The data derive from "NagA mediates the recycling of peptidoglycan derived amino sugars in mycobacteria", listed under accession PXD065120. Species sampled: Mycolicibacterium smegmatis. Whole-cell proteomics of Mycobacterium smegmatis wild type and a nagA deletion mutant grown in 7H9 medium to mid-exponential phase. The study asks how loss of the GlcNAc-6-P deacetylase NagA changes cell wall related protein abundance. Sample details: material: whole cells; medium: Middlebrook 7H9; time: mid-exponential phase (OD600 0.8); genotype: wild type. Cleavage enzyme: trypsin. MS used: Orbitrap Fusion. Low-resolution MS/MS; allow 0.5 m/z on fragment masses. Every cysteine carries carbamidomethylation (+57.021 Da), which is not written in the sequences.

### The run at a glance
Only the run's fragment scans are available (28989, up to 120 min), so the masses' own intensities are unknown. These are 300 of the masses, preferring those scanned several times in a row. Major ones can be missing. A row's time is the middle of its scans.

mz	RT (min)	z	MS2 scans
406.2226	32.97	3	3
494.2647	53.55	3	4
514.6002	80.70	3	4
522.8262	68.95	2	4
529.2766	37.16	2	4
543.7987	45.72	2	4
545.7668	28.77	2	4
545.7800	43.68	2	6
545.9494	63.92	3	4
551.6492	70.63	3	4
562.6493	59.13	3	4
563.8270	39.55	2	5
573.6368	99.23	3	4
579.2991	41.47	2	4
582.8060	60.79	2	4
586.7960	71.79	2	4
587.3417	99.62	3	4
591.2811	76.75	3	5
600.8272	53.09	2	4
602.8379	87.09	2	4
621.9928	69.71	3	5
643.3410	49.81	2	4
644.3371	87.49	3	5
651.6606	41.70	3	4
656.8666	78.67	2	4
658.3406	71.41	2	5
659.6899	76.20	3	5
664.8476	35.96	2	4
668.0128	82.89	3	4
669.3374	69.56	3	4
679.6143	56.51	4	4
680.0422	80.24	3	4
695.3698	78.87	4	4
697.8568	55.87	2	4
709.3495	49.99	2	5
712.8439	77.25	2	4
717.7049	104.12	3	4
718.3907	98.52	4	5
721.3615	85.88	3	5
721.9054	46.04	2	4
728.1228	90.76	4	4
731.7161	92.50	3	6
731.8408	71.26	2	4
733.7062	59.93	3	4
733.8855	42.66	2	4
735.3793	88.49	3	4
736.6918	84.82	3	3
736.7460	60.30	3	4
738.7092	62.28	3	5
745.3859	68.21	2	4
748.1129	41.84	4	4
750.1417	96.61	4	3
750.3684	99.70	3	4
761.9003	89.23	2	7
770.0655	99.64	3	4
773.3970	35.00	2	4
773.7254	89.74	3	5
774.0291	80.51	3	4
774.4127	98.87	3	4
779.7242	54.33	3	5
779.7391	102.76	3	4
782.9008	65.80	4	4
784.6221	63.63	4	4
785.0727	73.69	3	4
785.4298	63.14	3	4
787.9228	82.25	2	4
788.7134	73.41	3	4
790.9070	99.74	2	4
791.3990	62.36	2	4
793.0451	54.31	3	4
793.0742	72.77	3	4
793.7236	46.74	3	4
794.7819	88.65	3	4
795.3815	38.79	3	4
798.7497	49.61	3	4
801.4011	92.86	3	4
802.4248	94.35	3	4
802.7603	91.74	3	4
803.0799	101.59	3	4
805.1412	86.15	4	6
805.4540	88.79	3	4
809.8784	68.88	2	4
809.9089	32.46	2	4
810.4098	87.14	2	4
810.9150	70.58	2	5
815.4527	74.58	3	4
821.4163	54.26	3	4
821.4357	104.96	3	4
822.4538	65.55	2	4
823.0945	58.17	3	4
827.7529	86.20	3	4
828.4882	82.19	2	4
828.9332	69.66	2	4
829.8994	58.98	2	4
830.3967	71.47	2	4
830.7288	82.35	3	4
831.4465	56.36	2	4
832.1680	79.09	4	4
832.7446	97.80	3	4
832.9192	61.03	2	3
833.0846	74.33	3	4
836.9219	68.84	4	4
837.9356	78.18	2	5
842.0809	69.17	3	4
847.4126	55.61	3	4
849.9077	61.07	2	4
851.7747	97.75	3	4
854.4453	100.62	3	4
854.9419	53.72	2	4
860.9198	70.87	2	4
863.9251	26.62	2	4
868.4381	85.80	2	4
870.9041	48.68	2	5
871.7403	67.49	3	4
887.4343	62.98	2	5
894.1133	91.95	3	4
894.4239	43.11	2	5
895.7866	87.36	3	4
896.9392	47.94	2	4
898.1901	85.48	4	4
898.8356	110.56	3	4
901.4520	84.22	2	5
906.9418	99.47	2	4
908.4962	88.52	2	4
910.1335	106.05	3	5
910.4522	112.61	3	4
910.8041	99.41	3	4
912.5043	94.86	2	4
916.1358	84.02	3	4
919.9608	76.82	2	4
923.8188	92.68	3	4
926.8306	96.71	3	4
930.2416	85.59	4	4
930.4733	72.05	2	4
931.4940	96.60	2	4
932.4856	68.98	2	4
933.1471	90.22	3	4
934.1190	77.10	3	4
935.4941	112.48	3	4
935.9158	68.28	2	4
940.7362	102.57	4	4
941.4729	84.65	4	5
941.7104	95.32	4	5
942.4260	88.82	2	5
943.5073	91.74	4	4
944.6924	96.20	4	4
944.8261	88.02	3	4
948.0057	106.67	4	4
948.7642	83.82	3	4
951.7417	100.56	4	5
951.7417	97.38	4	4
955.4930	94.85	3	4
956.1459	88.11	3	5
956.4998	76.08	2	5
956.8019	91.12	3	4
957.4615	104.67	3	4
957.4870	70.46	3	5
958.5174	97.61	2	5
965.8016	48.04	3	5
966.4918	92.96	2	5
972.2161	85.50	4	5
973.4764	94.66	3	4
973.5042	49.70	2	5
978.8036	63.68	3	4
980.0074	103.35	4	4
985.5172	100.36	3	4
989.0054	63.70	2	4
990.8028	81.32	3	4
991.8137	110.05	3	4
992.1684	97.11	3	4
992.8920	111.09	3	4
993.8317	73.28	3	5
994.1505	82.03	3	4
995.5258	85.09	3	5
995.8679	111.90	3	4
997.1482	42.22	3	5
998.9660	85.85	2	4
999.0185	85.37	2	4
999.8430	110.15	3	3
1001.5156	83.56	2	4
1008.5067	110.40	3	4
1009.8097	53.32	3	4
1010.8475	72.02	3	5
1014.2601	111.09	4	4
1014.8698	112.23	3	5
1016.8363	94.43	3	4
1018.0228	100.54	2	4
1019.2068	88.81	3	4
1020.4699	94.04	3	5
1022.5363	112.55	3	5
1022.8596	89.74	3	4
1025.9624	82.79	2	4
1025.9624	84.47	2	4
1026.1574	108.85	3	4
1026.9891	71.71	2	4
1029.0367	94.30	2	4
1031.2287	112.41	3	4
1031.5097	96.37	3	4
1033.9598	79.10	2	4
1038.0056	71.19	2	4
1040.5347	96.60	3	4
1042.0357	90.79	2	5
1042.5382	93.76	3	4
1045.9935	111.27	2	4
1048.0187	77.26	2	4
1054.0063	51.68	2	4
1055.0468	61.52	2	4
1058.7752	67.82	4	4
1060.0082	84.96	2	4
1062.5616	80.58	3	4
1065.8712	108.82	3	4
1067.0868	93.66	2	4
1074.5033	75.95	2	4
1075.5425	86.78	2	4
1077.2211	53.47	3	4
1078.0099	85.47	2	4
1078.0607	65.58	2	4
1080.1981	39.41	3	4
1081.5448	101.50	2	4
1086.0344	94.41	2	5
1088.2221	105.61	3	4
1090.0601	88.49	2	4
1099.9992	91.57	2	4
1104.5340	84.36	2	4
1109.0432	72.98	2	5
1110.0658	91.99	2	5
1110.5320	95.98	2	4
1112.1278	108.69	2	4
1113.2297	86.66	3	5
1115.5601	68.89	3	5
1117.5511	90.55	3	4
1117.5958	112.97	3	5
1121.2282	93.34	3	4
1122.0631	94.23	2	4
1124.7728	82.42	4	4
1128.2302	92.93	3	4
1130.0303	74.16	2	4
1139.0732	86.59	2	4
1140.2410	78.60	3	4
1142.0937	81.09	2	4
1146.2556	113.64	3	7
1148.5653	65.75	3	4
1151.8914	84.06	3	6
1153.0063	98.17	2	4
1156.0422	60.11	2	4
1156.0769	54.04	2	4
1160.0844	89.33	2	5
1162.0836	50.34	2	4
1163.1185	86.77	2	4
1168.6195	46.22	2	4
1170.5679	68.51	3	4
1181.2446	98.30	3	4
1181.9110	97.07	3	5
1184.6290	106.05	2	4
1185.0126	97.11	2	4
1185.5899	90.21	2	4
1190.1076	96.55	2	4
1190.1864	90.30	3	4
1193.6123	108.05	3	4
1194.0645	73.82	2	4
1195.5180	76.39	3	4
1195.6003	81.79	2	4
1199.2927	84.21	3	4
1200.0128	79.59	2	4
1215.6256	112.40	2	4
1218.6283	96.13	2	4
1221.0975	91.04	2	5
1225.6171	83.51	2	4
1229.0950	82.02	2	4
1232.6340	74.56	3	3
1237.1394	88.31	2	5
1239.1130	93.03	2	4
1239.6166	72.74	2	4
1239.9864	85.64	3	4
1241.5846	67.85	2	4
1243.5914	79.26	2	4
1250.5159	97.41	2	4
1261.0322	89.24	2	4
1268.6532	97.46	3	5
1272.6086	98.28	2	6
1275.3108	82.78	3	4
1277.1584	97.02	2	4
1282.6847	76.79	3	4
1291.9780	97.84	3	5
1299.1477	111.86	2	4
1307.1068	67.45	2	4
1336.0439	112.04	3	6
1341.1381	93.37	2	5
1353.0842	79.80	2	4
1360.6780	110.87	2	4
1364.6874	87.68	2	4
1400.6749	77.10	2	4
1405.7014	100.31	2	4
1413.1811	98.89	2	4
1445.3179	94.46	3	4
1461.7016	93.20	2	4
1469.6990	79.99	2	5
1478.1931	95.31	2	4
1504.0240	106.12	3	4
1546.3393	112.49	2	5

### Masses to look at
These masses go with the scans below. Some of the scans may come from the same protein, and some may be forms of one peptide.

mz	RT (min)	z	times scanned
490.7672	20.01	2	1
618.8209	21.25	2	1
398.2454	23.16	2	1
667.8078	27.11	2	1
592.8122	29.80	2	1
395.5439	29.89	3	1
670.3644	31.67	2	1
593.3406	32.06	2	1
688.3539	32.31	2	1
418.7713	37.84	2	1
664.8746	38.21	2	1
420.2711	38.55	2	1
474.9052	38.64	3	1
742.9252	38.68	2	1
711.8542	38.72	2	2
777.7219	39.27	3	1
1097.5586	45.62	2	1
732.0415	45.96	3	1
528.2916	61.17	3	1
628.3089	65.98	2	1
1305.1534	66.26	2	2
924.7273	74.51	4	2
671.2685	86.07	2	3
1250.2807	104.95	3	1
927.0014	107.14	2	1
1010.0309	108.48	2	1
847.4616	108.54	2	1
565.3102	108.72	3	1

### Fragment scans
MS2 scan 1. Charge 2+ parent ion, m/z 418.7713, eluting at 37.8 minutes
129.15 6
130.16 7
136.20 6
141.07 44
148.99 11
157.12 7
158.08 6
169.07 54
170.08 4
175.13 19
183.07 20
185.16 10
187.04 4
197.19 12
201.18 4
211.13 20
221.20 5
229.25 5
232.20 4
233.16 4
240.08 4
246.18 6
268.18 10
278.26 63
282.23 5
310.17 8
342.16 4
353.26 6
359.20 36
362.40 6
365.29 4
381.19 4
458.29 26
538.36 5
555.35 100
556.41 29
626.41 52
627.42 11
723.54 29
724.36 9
Possible sequences: {"LPAPVIAR": "99%"}
Source protein: Enoyl-CoA hydratase domain-containing protein 3, mitochondrial (MSMEI_1554, I7FYG3)
Peaks accounted for: y1-H2O at 157.12, y1 at 175.13, a2 at 183.07, b2 at 211.13, y2 at 246.18, y5++ at 278.26, b3 at 282.23, y3-NH3 at 342.16, y3 at 359.20, y7++ at 362.40, y4 at 458.29, y5-NH3 at 538.36, y5 at 555.35, y5 iso1 at 556.41, y6 at 626.41, y6 iso1 at 627.42, y7 at 723.54, y7 iso1 at 724.36

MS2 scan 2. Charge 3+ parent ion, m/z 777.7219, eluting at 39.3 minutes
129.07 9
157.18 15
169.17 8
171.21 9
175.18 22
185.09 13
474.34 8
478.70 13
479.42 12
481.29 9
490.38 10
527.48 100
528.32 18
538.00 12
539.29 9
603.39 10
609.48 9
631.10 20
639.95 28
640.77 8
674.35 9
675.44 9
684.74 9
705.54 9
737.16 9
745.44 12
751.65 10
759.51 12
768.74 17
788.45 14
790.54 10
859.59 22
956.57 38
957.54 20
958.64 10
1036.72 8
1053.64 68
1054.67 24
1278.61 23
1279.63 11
Possible sequences: {"LAACTHHTSLADPPANAESVLR": "99%"}
Source protein: Glutamine-dependent NAD(+) synthetase (nadE, I7GDU2)
Peaks accounted for: a2 or y1-H2O at 157.18, y1 at 175.18, b2 at 185.09, y4 at 474.34, b9++ at 490.38, y10++ at 527.48, y5 at 603.39, b12-H2O++ at 631.10, b12++ at 639.95, y6 at 674.35, b14++ at 737.16, y7 at 788.45, y8 at 859.59, y9 at 956.57, y9 iso1 at 957.54, y10-NH3 at 1036.72, y10 at 1053.64, y10 iso1 at 1054.67, b12 at 1278.61, b12 iso1 at 1279.63

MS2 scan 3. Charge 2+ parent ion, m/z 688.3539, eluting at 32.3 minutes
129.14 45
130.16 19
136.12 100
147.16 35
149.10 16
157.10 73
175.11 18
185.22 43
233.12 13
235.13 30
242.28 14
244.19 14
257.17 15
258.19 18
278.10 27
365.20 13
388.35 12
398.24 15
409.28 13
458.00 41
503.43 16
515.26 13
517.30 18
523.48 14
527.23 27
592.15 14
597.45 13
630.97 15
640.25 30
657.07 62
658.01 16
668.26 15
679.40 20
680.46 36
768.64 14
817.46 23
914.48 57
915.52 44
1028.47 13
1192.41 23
Possible sequences: {"AIYNPHYEIQK": "99%"}
Source protein: OB-fold nucleic acid binding domain protein (MSMEG_2768, A0QW11)
Peaks accounted for: y1-H2O at 129.14, imm(Y) at 136.12, y1 at 147.16, a2 at 157.10, b2 at 185.22, y2-H2O at 257.17, y2-NH3 at 258.19, y3 at 388.35, y6++ at 409.28, y7++ at 458.00, y8++ at 515.26, y4 at 517.30, y5 at 680.46, y6 at 817.46, y7 at 914.48, y8 at 1028.47

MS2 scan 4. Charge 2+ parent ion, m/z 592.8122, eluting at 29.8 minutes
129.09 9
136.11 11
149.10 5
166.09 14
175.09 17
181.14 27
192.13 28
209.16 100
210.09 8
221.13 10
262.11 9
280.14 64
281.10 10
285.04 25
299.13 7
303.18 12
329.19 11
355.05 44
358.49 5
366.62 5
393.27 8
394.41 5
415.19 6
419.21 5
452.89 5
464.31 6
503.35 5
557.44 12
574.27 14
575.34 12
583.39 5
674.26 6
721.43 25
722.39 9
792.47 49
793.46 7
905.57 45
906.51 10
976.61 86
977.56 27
Possible sequences: {"AHALAFAAEGAR": "99%"}
Source protein: Short-chain dehydrogenase/reductase SDR (MSMEI_5838, I7GF94)
Peaks accounted for: y1 at 175.09, a2 at 181.14, b2-NH3 at 192.13, b2 at 209.16, b3-H2O at 262.11, b3 at 280.14, y3 at 303.18, b4 at 393.27, y4-NH3 at 415.19, b5 at 464.31, y5 at 503.35, y11++ at 557.44, y6 at 574.27, a6 at 583.39, y7 at 721.43, y7 iso1 at 722.39, y8 at 792.47, y8 iso1 at 793.46, y9 at 905.57, y9 iso1 at 906.51, y10 at 976.61, y10 iso1 at 977.56

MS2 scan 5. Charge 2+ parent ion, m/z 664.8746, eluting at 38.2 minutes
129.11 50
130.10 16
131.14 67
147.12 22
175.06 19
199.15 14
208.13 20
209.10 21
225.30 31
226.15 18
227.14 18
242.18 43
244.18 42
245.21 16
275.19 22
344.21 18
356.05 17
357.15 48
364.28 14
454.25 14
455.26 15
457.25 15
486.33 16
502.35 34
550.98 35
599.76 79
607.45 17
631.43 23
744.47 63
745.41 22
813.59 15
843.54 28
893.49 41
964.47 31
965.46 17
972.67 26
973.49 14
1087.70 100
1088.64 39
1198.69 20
Possible sequences: {"IQDEVLENLKK": "99%"}
Source protein: KanY protein (MSMEI_6117, I7FUI2)
Peaks accounted for: y1-H2O at 129.11, y1 at 147.12, b2 at 242.18, y2 at 275.19, b3 at 357.15, b4 at 486.33, y4 at 502.35, y5 at 631.43, y6 at 744.47, y6 iso1 at 745.41, y7 at 843.54, y8 at 972.67, y8 iso1 at 973.49, y9 at 1087.70, y9 iso1 at 1088.64, y10-NH3 at 1198.69

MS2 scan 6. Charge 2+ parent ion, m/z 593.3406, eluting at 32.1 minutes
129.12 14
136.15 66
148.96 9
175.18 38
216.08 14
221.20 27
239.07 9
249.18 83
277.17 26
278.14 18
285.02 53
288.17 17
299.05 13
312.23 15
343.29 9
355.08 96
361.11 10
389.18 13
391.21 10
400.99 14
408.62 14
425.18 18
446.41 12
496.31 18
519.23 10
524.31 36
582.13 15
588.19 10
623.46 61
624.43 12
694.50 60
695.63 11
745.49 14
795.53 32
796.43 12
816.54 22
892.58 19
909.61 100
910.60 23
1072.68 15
Possible sequences: {"IYNTAVVIHR": "99%"}
Source protein: Glutamine-dependent NAD(+) synthetase (nadE, I7GDU2)
Peaks accounted for: imm(Y) at 136.15, y1 at 175.18, a2 at 249.18, b2 at 277.17, y2 at 312.23, b3 at 391.21, y3 at 425.18, y8-H2O++ at 446.41, y4 at 524.31, y5 at 623.46, y5 iso1 at 624.43, y6 at 694.50, y6 iso1 at 695.63, y7 at 795.53, y7 iso1 at 796.43, y8-NH3 at 892.58, y8 at 909.61, y8 iso1 at 910.60, y9 at 1072.68

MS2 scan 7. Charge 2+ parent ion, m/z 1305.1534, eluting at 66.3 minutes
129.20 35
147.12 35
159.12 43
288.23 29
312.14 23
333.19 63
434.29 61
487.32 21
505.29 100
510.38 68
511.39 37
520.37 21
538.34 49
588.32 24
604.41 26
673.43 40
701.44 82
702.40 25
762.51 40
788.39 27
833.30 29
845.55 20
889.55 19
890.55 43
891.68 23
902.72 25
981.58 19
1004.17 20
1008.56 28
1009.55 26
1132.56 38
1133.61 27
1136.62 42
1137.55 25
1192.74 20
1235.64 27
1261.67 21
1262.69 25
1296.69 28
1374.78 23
Possible sequences: {"ILSSHYSGYQVLEGGQGAGTVATWK": "99%"}
Source protein: KanY protein (MSMEI_6117, I7FUI2)
Peaks accounted for: y1-H2O at 129.20, y1 at 147.12, imm(W) at 159.12, y2 at 333.19, y3 at 434.29, y4-H2O at 487.32, y4 at 505.29, a5 at 510.38, b5-H2O at 520.37, b5 at 538.34, y5 at 604.41, a6 at 673.43, b6 at 701.44, b6 iso1 at 702.40, y7 at 762.51, b7 at 788.39, y8 at 833.30, b8 at 845.55, y9 at 890.55, y9 iso1 at 891.68, y18-H2O++ at 902.72, b9 at 1008.56, y12 at 1132.56, y12 iso1 at 1133.61, b10 at 1136.62, b10 iso1 at 1137.55, b11 at 1235.64, y13 at 1261.67, y14 at 1374.78

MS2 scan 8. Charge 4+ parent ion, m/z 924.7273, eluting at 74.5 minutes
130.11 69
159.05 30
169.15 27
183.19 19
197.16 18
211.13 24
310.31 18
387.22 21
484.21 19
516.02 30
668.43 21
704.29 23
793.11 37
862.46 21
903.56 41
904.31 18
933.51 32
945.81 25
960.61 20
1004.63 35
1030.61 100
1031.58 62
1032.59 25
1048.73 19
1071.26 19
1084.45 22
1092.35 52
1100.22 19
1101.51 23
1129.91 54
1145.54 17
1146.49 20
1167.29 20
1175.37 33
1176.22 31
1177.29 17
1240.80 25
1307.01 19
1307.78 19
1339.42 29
Possible sequences: {"ATVDVAGHTVIEKDANSSLVSNWTVAPAGTGSSVNLK": "90%"}
Source protein: KanY protein (MSMEI_6117, I7FUI2)
Peaks accounted for: y1-NH3 at 130.11, imm(W) at 159.05, b4 at 387.22, y11++ at 516.02, y7 at 704.29, y9 at 862.46, y10 at 933.51, b28+++ or b19-H2O++ at 945.81, b20++ at 1004.63, y11 at 1030.61, y11 iso1 at 1031.58, y32+++ at 1071.26, y12 at 1101.51, b35+++ at 1146.49, y35+++ at 1175.37, y26-H2O++ at 1307.78

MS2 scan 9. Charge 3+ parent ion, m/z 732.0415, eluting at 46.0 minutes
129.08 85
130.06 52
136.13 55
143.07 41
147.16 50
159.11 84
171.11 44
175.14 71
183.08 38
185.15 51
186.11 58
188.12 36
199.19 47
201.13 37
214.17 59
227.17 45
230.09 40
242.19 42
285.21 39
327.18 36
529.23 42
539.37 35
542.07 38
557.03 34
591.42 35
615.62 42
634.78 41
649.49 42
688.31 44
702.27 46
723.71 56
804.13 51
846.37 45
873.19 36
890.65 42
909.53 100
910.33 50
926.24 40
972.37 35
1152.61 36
Possible sequences: {"IINTSSGAGLQGSVGQANYSAAK": "90%"}
Source protein: Short-chain dehydrogenase/reductase SDR (MSMEI_5838, I7GF94)
Peaks accounted for: y1-H2O at 129.08, imm(Y) at 136.13, y1 at 147.16, a2 at 199.19, b2 at 227.17, b5 at 529.23, y5 at 539.37, y9 at 909.53, y12 at 1152.61

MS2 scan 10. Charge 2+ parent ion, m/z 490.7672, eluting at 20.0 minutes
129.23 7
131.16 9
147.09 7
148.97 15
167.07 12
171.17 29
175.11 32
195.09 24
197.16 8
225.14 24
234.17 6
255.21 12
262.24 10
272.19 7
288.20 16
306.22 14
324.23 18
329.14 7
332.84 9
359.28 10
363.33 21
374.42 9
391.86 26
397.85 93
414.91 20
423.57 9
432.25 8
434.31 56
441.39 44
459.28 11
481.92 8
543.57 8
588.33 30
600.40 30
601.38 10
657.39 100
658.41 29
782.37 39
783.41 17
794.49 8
Possible sequences: {"VSHGGALSPR": "99%"}
Source protein: Glutamine-dependent NAD(+) synthetase (nadE, I7GDU2)
Peaks accounted for: y1 at 175.11, y2-NH3 or b6++ at 255.21, y2 at 272.19, b3-H2O at 306.22, b3 at 324.23, y7++ at 329.14, y3 at 359.28, y8++ at 397.85, y9++ at 441.39, p-H2O++ at 481.92, y6 at 600.40, y6 iso1 at 601.38, y7 at 657.39, y7 iso1 at 658.41, y8 at 794.49

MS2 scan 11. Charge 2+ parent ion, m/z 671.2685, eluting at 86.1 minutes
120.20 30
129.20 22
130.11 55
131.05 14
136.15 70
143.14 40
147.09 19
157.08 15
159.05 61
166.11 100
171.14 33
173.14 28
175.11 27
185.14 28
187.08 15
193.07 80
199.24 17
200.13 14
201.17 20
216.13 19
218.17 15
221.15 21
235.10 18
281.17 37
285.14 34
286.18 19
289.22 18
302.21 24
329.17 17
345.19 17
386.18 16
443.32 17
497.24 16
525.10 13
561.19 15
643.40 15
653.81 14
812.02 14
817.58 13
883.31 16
Possible sequences: no reliable match

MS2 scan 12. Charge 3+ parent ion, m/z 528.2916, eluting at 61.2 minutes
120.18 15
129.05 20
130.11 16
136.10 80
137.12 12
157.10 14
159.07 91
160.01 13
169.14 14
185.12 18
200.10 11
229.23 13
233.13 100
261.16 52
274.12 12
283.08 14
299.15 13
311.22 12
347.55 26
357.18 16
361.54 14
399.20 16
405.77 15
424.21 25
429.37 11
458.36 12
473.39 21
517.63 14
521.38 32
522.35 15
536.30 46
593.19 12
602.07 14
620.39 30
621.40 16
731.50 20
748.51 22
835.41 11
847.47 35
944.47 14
Possible sequences: {"EIRHWLQVFAQR": "99%"}
Source protein: Glutamine-dependent NAD(+) synthetase (nadE, I7GDU2)
Peaks accounted for: imm(F) at 120.18, y1-H2O at 157.10, imm(W) at 159.07, b3++ at 200.10, y4++ at 261.16, y3-NH3 at 357.18, b3 at 399.20, b7-H2O++ at 473.39, y4 at 521.38, y4 iso1 at 522.35, b4 at 536.30, y9++ at 593.19, y5 at 620.39, y5 iso1 at 621.40, y6 at 748.51, b6 at 835.41

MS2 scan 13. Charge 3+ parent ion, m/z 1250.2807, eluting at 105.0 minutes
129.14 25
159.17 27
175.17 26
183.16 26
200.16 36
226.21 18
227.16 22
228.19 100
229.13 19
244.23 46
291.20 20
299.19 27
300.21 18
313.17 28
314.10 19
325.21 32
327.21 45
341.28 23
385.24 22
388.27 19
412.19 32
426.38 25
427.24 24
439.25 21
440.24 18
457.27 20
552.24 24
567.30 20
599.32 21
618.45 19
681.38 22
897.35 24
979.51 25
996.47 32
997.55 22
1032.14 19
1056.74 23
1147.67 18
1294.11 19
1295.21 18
Possible sequences: {"GGIVLGTGDLSEIALGWSTYGVGDQMSHYNVNGGVPK": "60%"}
Source protein: Glutamine-dependent NAD(+) synthetase (nadE, I7GDU2), if the peptide is right
Peaks accounted for: y1-H2O at 129.14, imm(W) at 159.17, a3 at 200.16, y2-H2O at 226.21, y2-NH3 at 227.16, b3 at 228.19, y2 at 244.23, a4 at 299.19, y3-H2O at 325.21, b4 at 327.21, y5-H2O at 439.25, y5 at 457.27, b20++ at 996.47

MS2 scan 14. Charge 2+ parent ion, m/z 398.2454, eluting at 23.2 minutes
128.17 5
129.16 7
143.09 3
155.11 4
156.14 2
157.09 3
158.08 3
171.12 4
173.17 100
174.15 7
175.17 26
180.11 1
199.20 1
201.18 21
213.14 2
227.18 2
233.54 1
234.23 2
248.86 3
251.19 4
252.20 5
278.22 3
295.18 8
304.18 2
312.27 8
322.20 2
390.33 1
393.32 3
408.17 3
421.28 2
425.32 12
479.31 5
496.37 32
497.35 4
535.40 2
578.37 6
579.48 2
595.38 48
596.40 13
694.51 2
Compared with scan 6, this peptide measures about 390.19 Da lighter. Shared peaks include that scan's y1, y2 and y3.
Possible sequences: {"TAVVIHR": "98%"}
Source protein: Glutamine-dependent NAD(+) synthetase (nadE, I7GDU2)
Peaks accounted for: b2-H2O at 155.11, y1-H2O at 157.09, b2 at 173.17, y1 at 175.17, y2-NH3 at 295.18, y2 at 312.27, y3 at 425.32

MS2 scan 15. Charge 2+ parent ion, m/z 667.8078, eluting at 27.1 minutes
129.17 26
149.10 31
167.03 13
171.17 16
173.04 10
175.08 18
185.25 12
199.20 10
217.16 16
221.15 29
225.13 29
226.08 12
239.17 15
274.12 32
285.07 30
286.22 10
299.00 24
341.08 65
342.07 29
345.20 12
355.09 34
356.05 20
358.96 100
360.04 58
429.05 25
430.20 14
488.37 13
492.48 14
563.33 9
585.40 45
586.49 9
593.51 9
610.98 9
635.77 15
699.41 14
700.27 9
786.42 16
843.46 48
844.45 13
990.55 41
Possible sequences: {"TDGAFGSNPAGNAR": "99%"}
Source protein: Succinic semialdehyde dehydrogenase (MSMEG_0582, A0QQ05)
Peaks accounted for: y1 at 175.08, b2-H2O at 199.20, b2 at 217.16, b3 at 274.12, b4 at 345.20, y5 at 488.37, y6 at 585.40, y6 iso1 at 586.49, y7 at 699.41, y8 at 786.42, y9 at 843.46, y9 iso1 at 844.45, y10 at 990.55

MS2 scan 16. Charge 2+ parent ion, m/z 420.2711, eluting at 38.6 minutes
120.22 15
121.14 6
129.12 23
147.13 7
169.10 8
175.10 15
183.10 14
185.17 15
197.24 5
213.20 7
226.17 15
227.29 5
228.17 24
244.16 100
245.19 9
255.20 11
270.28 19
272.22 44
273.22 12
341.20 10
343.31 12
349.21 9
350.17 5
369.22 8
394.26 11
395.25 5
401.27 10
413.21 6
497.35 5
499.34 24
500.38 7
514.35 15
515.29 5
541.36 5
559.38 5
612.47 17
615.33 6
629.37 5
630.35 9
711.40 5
Possible sequences: {"GAVLGVVPK": "99%"}
Source protein: Glutamine-dependent NAD(+) synthetase (nadE, I7GDU2)
Peaks accounted for: b2 at 129.12, y1 at 147.13, y2-H2O at 226.17, b3 at 228.17, y2 at 244.16, b4 at 341.20, y3 at 343.31, b6 at 497.35, y5 at 499.34, y5 iso1 at 500.38, y6 at 612.47, y7 at 711.40

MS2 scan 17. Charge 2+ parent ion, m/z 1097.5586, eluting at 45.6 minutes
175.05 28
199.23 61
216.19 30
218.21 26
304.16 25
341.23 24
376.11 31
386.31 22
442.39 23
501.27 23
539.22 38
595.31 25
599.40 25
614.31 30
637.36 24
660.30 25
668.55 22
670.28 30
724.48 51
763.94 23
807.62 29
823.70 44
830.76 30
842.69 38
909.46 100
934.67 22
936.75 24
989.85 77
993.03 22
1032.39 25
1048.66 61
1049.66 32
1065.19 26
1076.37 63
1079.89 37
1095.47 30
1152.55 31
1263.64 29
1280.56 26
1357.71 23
The same neutral mass as scan 9, at another charge and at about the same time. Recurring here: that scan's y5, y9 and y12.
Possible sequences: {"IINTSSGAGLQGSVGQANYSAAK": "90%"}
Source protein: Short-chain dehydrogenase/reductase SDR (MSMEI_5838, I7GF94)
Peaks accounted for: a2 at 199.23, y2 at 218.21, b3 at 341.23, y4 at 376.11, b4 at 442.39, a5 at 501.27, y5 at 539.22, b6-NH3 at 599.40, y7 at 724.48, y9 at 909.46, y11 at 1095.47, y12 at 1152.55, y13-NH3 at 1263.64, y13 at 1280.56

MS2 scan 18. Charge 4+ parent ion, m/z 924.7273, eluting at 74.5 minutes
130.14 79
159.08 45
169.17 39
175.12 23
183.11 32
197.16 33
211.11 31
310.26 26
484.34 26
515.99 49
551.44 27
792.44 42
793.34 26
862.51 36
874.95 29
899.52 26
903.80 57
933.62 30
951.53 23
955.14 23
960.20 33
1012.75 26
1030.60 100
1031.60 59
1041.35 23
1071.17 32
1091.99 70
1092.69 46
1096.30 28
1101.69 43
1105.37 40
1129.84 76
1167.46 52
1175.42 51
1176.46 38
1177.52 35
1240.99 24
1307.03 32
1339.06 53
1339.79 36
The same precursor as scan 8 and at about the same time. Shared peaks include scan 8's y9, y10, y11, y11++, y12, y32+++ and y35+++.
Possible sequences: {"ATVDVAGHTVIEKDANSSLVSNWTVAPAGTGSSVNLK": "90%"}
Source protein: KanY protein (MSMEI_6117, I7FUI2)
Peaks accounted for: imm(W) at 159.08, y11++ at 515.99, y12++ at 551.44, y9 at 862.51, y10 at 933.62, b10 at 951.53, b19++ at 955.14, y11-H2O at 1012.75, y11 at 1030.60, y11 iso1 at 1031.60, y31-H2O+++ at 1041.35, y32+++ at 1071.17, b22-H2O++ at 1096.30, y12 at 1101.69, b22++ at 1105.37, y35+++ at 1175.42

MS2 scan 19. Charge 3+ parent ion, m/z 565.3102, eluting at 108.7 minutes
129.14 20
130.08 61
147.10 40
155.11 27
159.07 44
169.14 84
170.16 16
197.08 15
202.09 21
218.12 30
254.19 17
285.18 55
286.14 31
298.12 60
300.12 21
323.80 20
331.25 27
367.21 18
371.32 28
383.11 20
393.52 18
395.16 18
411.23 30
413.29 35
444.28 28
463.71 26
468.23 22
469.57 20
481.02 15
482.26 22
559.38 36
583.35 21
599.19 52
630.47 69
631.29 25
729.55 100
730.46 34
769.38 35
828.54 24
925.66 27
Possible sequences: {"WDPAELGPVVADLLAK": "99%"}
Source protein: Short-chain dehydrogenase/reductase SDR (MSMEI_5838, I7GF94)
Peaks accounted for: y1-H2O at 129.14, y1 at 147.10, imm(W) at 159.07, y2 at 218.12, y3 at 331.25, a3 at 371.32, y4 at 444.28, y9++ at 463.71, y5 at 559.38, b5 at 599.19, y6 at 630.47, y6 iso1 at 631.29, y7 at 729.55, y7 iso1 at 730.46, b7 at 769.38, y8 at 828.54, y9 at 925.66

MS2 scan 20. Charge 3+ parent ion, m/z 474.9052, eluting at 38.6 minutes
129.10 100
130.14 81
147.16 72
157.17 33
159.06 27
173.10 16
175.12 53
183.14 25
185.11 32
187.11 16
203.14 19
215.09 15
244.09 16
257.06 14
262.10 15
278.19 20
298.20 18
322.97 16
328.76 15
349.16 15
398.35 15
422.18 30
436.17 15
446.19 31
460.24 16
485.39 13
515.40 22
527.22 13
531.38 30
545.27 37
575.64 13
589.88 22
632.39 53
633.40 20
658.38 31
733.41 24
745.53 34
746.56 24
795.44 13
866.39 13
Possible sequences: {"IAEGWAHGPEIDK": "99%"}
Source protein: Short-chain dehydrogenase/reductase SDR (MSMEI_5838, I7GF94)
Peaks accounted for: y1-H2O at 129.10, y1 at 147.16, a2 at 157.17, imm(W) at 159.06, b2 at 185.11, y2-H2O at 244.09, y2 at 262.10, y7++ at 398.35, b9++ at 460.24, y9++ at 527.22, y6 at 658.38, y7 at 795.44, y8 at 866.39

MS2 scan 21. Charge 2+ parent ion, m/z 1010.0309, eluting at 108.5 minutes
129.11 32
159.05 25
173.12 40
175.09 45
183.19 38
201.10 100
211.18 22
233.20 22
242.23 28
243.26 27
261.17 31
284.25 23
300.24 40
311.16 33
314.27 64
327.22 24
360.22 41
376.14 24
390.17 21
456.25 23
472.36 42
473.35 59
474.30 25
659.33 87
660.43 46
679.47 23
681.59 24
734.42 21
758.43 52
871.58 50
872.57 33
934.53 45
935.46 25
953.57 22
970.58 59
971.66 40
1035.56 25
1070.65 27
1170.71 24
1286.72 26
Possible sequences: {"AELFDGTDTVVLVWLGQR": "99%"}
Source protein: OB-fold nucleic acid binding domain protein (MSMEG_2768, A0QW11)
Peaks accounted for: imm(W) at 159.05, a2 at 173.12, y1 at 175.09, b2 at 201.10, b3 at 314.27, y3 at 360.22, y4-NH3 at 456.25, y4 at 473.35, y4 iso1 at 474.30, y5 at 659.33, y5 iso1 at 660.43, b7 at 734.42, y6 at 758.43, y7 at 871.58, y7 iso1 at 872.57, y8-NH3 at 953.57, y8 at 970.58, y8 iso1 at 971.66, y10 at 1170.71

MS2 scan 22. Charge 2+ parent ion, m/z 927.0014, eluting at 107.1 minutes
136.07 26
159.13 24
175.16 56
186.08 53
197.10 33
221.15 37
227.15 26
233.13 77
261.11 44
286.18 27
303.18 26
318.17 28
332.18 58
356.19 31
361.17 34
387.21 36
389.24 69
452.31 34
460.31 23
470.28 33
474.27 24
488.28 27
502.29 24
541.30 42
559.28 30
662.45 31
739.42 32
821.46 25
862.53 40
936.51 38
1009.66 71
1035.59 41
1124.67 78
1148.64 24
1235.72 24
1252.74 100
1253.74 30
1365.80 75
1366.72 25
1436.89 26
Possible sequences: {"VGPYALQDFSLFQVLR": "99%"}
Source protein: Glutamine-dependent NAD(+) synthetase (nadE, I7GDU2)
Peaks accounted for: imm(Y) at 136.07, y1 at 175.16, y3 at 387.21, a4 at 389.24, a5 at 460.31, b5-H2O at 470.28, b5 at 488.28, y5 at 662.45, y7 at 862.53, y8 at 1009.66, y9 at 1124.67, y10-NH3 at 1235.72, y10 at 1252.74, y10 iso1 at 1253.74, y11 at 1365.80, y11 iso1 at 1366.72, y12 at 1436.89

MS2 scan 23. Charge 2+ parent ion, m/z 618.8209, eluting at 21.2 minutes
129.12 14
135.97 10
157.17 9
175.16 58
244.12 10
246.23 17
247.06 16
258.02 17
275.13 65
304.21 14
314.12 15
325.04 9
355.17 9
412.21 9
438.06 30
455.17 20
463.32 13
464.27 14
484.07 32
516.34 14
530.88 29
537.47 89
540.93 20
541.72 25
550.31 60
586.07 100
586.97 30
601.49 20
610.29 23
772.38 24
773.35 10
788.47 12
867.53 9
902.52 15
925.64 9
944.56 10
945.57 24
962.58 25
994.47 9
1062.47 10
Possible sequences: {"HHGAAVDAFRR": "90%"}
Source protein: Glutamine-dependent NAD(+) synthetase (nadE, I7GDU2)
Peaks accounted for: y1-H2O at 157.17, y1 at 175.16, b2 at 275.13, a3 at 304.21, b3-H2O at 314.12, y10++ at 550.31, y9-H2O at 944.56, y9-NH3 at 945.57, y9 at 962.58, b10 at 1062.47

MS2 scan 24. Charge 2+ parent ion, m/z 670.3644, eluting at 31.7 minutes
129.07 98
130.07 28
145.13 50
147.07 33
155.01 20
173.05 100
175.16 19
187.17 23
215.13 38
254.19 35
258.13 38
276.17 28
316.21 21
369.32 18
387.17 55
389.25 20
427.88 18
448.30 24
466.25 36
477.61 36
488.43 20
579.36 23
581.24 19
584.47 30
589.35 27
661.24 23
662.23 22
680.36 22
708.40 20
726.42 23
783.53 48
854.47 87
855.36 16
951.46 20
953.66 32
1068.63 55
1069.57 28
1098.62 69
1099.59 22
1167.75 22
Possible sequences: {"ATVDVAGHTVIEK": "99%"}
Source protein: KanY protein (MSMEI_6117, I7FUI2)
Peaks accounted for: y1-H2O at 129.07, a2 at 145.13, y1 at 147.07, b2-H2O at 155.01, b2 at 173.05, b3-H2O at 254.19, y2-H2O at 258.13, y2 at 276.17, b4-H2O at 369.32, b4 at 387.17, y3 at 389.25, y8++ at 427.88, y9++ at 477.61, y4 at 488.43, y11++ at 584.47, y5 at 589.35, p-H2O++ at 661.24, y6-H2O at 708.40, y6 at 726.42, y7 at 783.53, y8 at 854.47, y8 iso1 at 855.36, b10 at 951.46, y9 at 953.66, y10 at 1068.63, y10 iso1 at 1069.57, y11 at 1167.75

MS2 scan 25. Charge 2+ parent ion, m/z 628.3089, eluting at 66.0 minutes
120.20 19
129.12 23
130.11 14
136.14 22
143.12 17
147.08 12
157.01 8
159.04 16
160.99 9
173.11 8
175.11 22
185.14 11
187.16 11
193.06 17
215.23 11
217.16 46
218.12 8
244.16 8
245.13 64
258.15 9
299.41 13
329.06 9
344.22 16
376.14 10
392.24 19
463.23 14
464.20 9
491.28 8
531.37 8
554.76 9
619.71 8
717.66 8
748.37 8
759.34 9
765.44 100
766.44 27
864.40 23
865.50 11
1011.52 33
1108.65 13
Possible sequences: {"FPFVPSNYER": "99%"}
Source protein: Glutamine-dependent NAD(+) synthetase (nadE, I7GDU2)
Peaks accounted for: imm(Y) at 136.14, y1-H2O at 157.01, y1 at 175.11, a2 at 217.16, b2 at 245.13, b3 at 392.24, a4 at 463.23, b4 at 491.28, y9++ at 554.76, y6-NH3 at 748.37, y6 at 765.44, y6 iso1 at 766.44, y7 at 864.40, y7 iso1 at 865.50, y8 at 1011.52, y9 at 1108.65

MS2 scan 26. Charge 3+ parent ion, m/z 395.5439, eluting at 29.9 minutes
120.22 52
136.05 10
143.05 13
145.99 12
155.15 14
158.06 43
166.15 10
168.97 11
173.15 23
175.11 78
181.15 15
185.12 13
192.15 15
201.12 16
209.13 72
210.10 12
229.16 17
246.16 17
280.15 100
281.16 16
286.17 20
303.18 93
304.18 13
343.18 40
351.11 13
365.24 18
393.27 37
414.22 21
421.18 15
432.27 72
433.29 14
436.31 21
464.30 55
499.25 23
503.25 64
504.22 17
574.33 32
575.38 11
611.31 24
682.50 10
The same neutral mass as scan 4, in a different charge state and at about the same time. Shared peaks include that scan's b2, b3, b4, b5, y1, y3, y5 and y6.
Possible sequences: {"AHALAFAAEGAR": "99%"}
Source protein: Short-chain dehydrogenase/reductase SDR (MSMEI_5838, I7GF94)
Peaks accounted for: imm(F) at 120.22, y1-NH3 at 158.06, y1 at 175.11, a2 at 181.15, b2 at 209.13, y2-NH3 at 229.16, y2 at 246.16, b3 at 280.15, y3-NH3 at 286.17, y3 at 303.18, a4 at 365.24, b4 at 393.27, y4-H2O at 414.22, y4 at 432.27, y4 iso1 at 433.29, a5 at 436.31, b5 at 464.30, y5 at 503.25, y5 iso1 at 504.22, y6 at 574.33, y6 iso1 at 575.38, b6 at 611.31, b7 at 682.50

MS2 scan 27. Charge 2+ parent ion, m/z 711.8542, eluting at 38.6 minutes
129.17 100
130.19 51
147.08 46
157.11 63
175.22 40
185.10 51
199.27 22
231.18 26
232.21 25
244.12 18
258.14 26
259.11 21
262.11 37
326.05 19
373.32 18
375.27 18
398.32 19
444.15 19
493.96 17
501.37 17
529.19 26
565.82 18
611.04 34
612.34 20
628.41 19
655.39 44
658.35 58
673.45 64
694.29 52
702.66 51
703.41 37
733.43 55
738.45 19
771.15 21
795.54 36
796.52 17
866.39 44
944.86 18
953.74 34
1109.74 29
The same neutral mass as scan 20, at another charge and at about the same time. Shared peaks include that scan's b2, y1, y2, y6, y7, y7++ and y8.
Possible sequences: {"IAEGWAHGPEIDK": "99%"}
Source protein: Short-chain dehydrogenase/reductase SDR (MSMEI_5838, I7GF94)
Peaks accounted for: y1-H2O at 129.17, y1 at 147.08, a2 at 157.11, b2 at 185.10, y2-H2O at 244.12, y2 at 262.11, y3 at 375.27, y7++ at 398.32, a5 at 529.19, b6 at 628.41, y12++ at 655.39, y6 at 658.35, p-H2O++ at 702.66, y7 at 795.54, y7 iso1 at 796.52, y8 at 866.39

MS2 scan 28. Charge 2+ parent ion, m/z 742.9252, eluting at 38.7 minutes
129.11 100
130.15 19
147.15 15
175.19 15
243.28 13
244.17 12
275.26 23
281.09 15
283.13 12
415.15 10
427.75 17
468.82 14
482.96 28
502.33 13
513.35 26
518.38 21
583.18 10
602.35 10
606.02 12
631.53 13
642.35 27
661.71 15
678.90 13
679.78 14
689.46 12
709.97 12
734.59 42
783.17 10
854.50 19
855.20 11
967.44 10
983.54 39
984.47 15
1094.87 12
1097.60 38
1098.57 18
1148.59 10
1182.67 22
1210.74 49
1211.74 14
Against scan 5, this peptide measures about 156.10 Da heavier. The peaks in common include that scan's y1, y2, y4 and y5. Shifted by that mass: that scan's b3 to 513.35 (b4 here), b4 to 642.35 (b5 here).
Possible sequences: {"RIQDEVLENLKK": "99%"}
Source protein: KanY protein (MSMEI_6117, I7FUI2)
Peaks accounted for: a1 at 129.11, y1 at 147.15, y2 at 275.26, b7++ at 427.75, y4 at 502.33, b4 at 513.35, b10++ at 606.02, y5 at 631.53, b5 at 642.35, b7 at 854.50, b8 at 983.54, b8 iso1 at 984.47, b9 at 1097.60, b9 iso1 at 1098.57, a10 at 1182.67, b10 at 1210.74, b10 iso1 at 1211.74

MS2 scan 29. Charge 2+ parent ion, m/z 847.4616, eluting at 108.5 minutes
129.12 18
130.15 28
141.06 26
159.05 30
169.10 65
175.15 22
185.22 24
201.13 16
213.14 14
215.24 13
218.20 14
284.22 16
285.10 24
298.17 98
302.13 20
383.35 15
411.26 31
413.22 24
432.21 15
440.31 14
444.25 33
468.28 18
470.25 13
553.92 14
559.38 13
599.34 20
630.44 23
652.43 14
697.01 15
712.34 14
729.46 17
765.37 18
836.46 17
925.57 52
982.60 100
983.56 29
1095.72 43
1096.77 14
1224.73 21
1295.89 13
The same neutral mass as scan 19, at another charge and at about the same time. Shared peaks include that scan's b5, y2, y4, y5, y6, y7 and y9.
Possible sequences: {"WDPAELGPVVADLLAK": "99%"}
Source protein: Short-chain dehydrogenase/reductase SDR (MSMEI_5838, I7GF94)
Peaks accounted for: y1-H2O at 129.12, y1-NH3 at 130.15, y2-NH3 at 201.13, y2 at 218.20, b2-H2O at 284.22, b2-NH3 at 285.10, b2 at 302.13, y4 at 444.25, b4 at 470.25, y5 at 559.38, b5 at 599.34, y6 at 630.44, y14++ at 697.01, b6 at 712.34, y7 at 729.46, y9 at 925.57, y10 at 982.60, y10 iso1 at 983.56, y11 at 1095.72, y11 iso1 at 1096.77, y12 at 1224.73, y13 at 1295.89

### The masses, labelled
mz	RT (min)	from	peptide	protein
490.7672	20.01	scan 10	VSHGGALSPR	nadE
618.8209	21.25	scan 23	HHGAAVDAFRR	nadE
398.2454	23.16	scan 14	TAVVIHR	nadE
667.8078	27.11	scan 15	TDGAFGSNPAGNAR	Succinic semialdehyde dehydrogenase (A0QQ05)
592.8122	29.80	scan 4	AHALAFAAEGAR	Short-chain dehydrogenase/reductase SDR (I7GF94)
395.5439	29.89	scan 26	AHALAFAAEGAR	Short-chain dehydrogenase/reductase SDR (I7GF94)
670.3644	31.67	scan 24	ATVDVAGHTVIEK	KanY protein (I7FUI2)
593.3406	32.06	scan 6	IYNTAVVIHR	nadE
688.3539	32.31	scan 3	AIYNPHYEIQK	OB-fold nucleic acid binding domain protein (A0QW11)
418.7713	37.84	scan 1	LPAPVIAR	Enoyl-CoA hydratase domain-containing protein 3, mitochondrial (I7FYG3)
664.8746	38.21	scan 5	IQDEVLENLKK	KanY protein (I7FUI2)
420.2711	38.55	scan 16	GAVLGVVPK	nadE
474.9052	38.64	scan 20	IAEGWAHGPEIDK	Short-chain dehydrogenase/reductase SDR (I7GF94)
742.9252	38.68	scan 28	RIQDEVLENLKK	KanY protein (I7FUI2)
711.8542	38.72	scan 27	IAEGWAHGPEIDK	Short-chain dehydrogenase/reductase SDR (I7GF94)
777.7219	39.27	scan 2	LAACTHHTSLADPPANAESVLR	nadE
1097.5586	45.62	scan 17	IINTSSGAGLQGSVGQANYSAAK	Short-chain dehydrogenase/reductase SDR (I7GF94)
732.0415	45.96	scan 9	IINTSSGAGLQGSVGQANYSAAK	Short-chain dehydrogenase/reductase SDR (I7GF94)
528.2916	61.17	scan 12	EIRHWLQVFAQR	nadE
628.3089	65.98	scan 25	FPFVPSNYER	nadE
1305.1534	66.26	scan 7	ILSSHYSGYQVLEGGQGAGTVATWK	KanY protein (I7FUI2)
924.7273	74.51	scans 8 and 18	ATVDVAGHTVIEKDANSSLVSNWTVAPAGTGSSVNLK	KanY protein (I7FUI2)
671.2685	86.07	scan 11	unlabelled	-
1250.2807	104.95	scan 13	GGIVLGTGDLSEIALGWSTYGVGDQMSHYNVNGGVPK (uncertain)	nadE, if the peptide is right
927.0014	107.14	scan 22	VGPYALQDFSLFQVLR	nadE
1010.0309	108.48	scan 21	AELFDGTDTVVLVWLGQR	OB-fold nucleic acid binding domain protein (A0QW11)
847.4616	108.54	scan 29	WDPAELGPVVADLLAK	Short-chain dehydrogenase/reductase SDR (I7GF94)
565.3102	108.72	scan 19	WDPAELGPVVADLLAK	Short-chain dehydrogenase/reductase SDR (I7GF94)

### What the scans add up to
- Scans 2, 6, 10, 12, 14, 16, 22, 23 and 25: 9 peptides of Glutamine-dependent NAD(+) synthetase (nadE, I7GDU2). These scans cover residues 14-35, 103-121, 295-305, 326-335, 562-577, 617-628 and 646-655 of its 680 residues. Scan 13 may belong here too.
- Scans 3 and 21: 2 peptides of OB-fold nucleic acid binding domain protein (MSMEG_2768, A0QW11). These scans cover residues 70-87 and 113-123 of its 123 residues.
- Scans 4, 9, 17, 19, 20, 26, 27 and 29: 4 peptides of Short-chain dehydrogenase/reductase SDR (MSMEI_5838, I7GF94). These scans cover residues 21-32, 153-175, 260-272 and 276-291 of its 301 residues.
- Scans 5, 7, 8, 18, 24 and 28: 5 peptides of KanY protein (MSMEI_6117, I7FUI2). These scans cover residues 33-57, 70-106 and 130-141 of its 145 residues.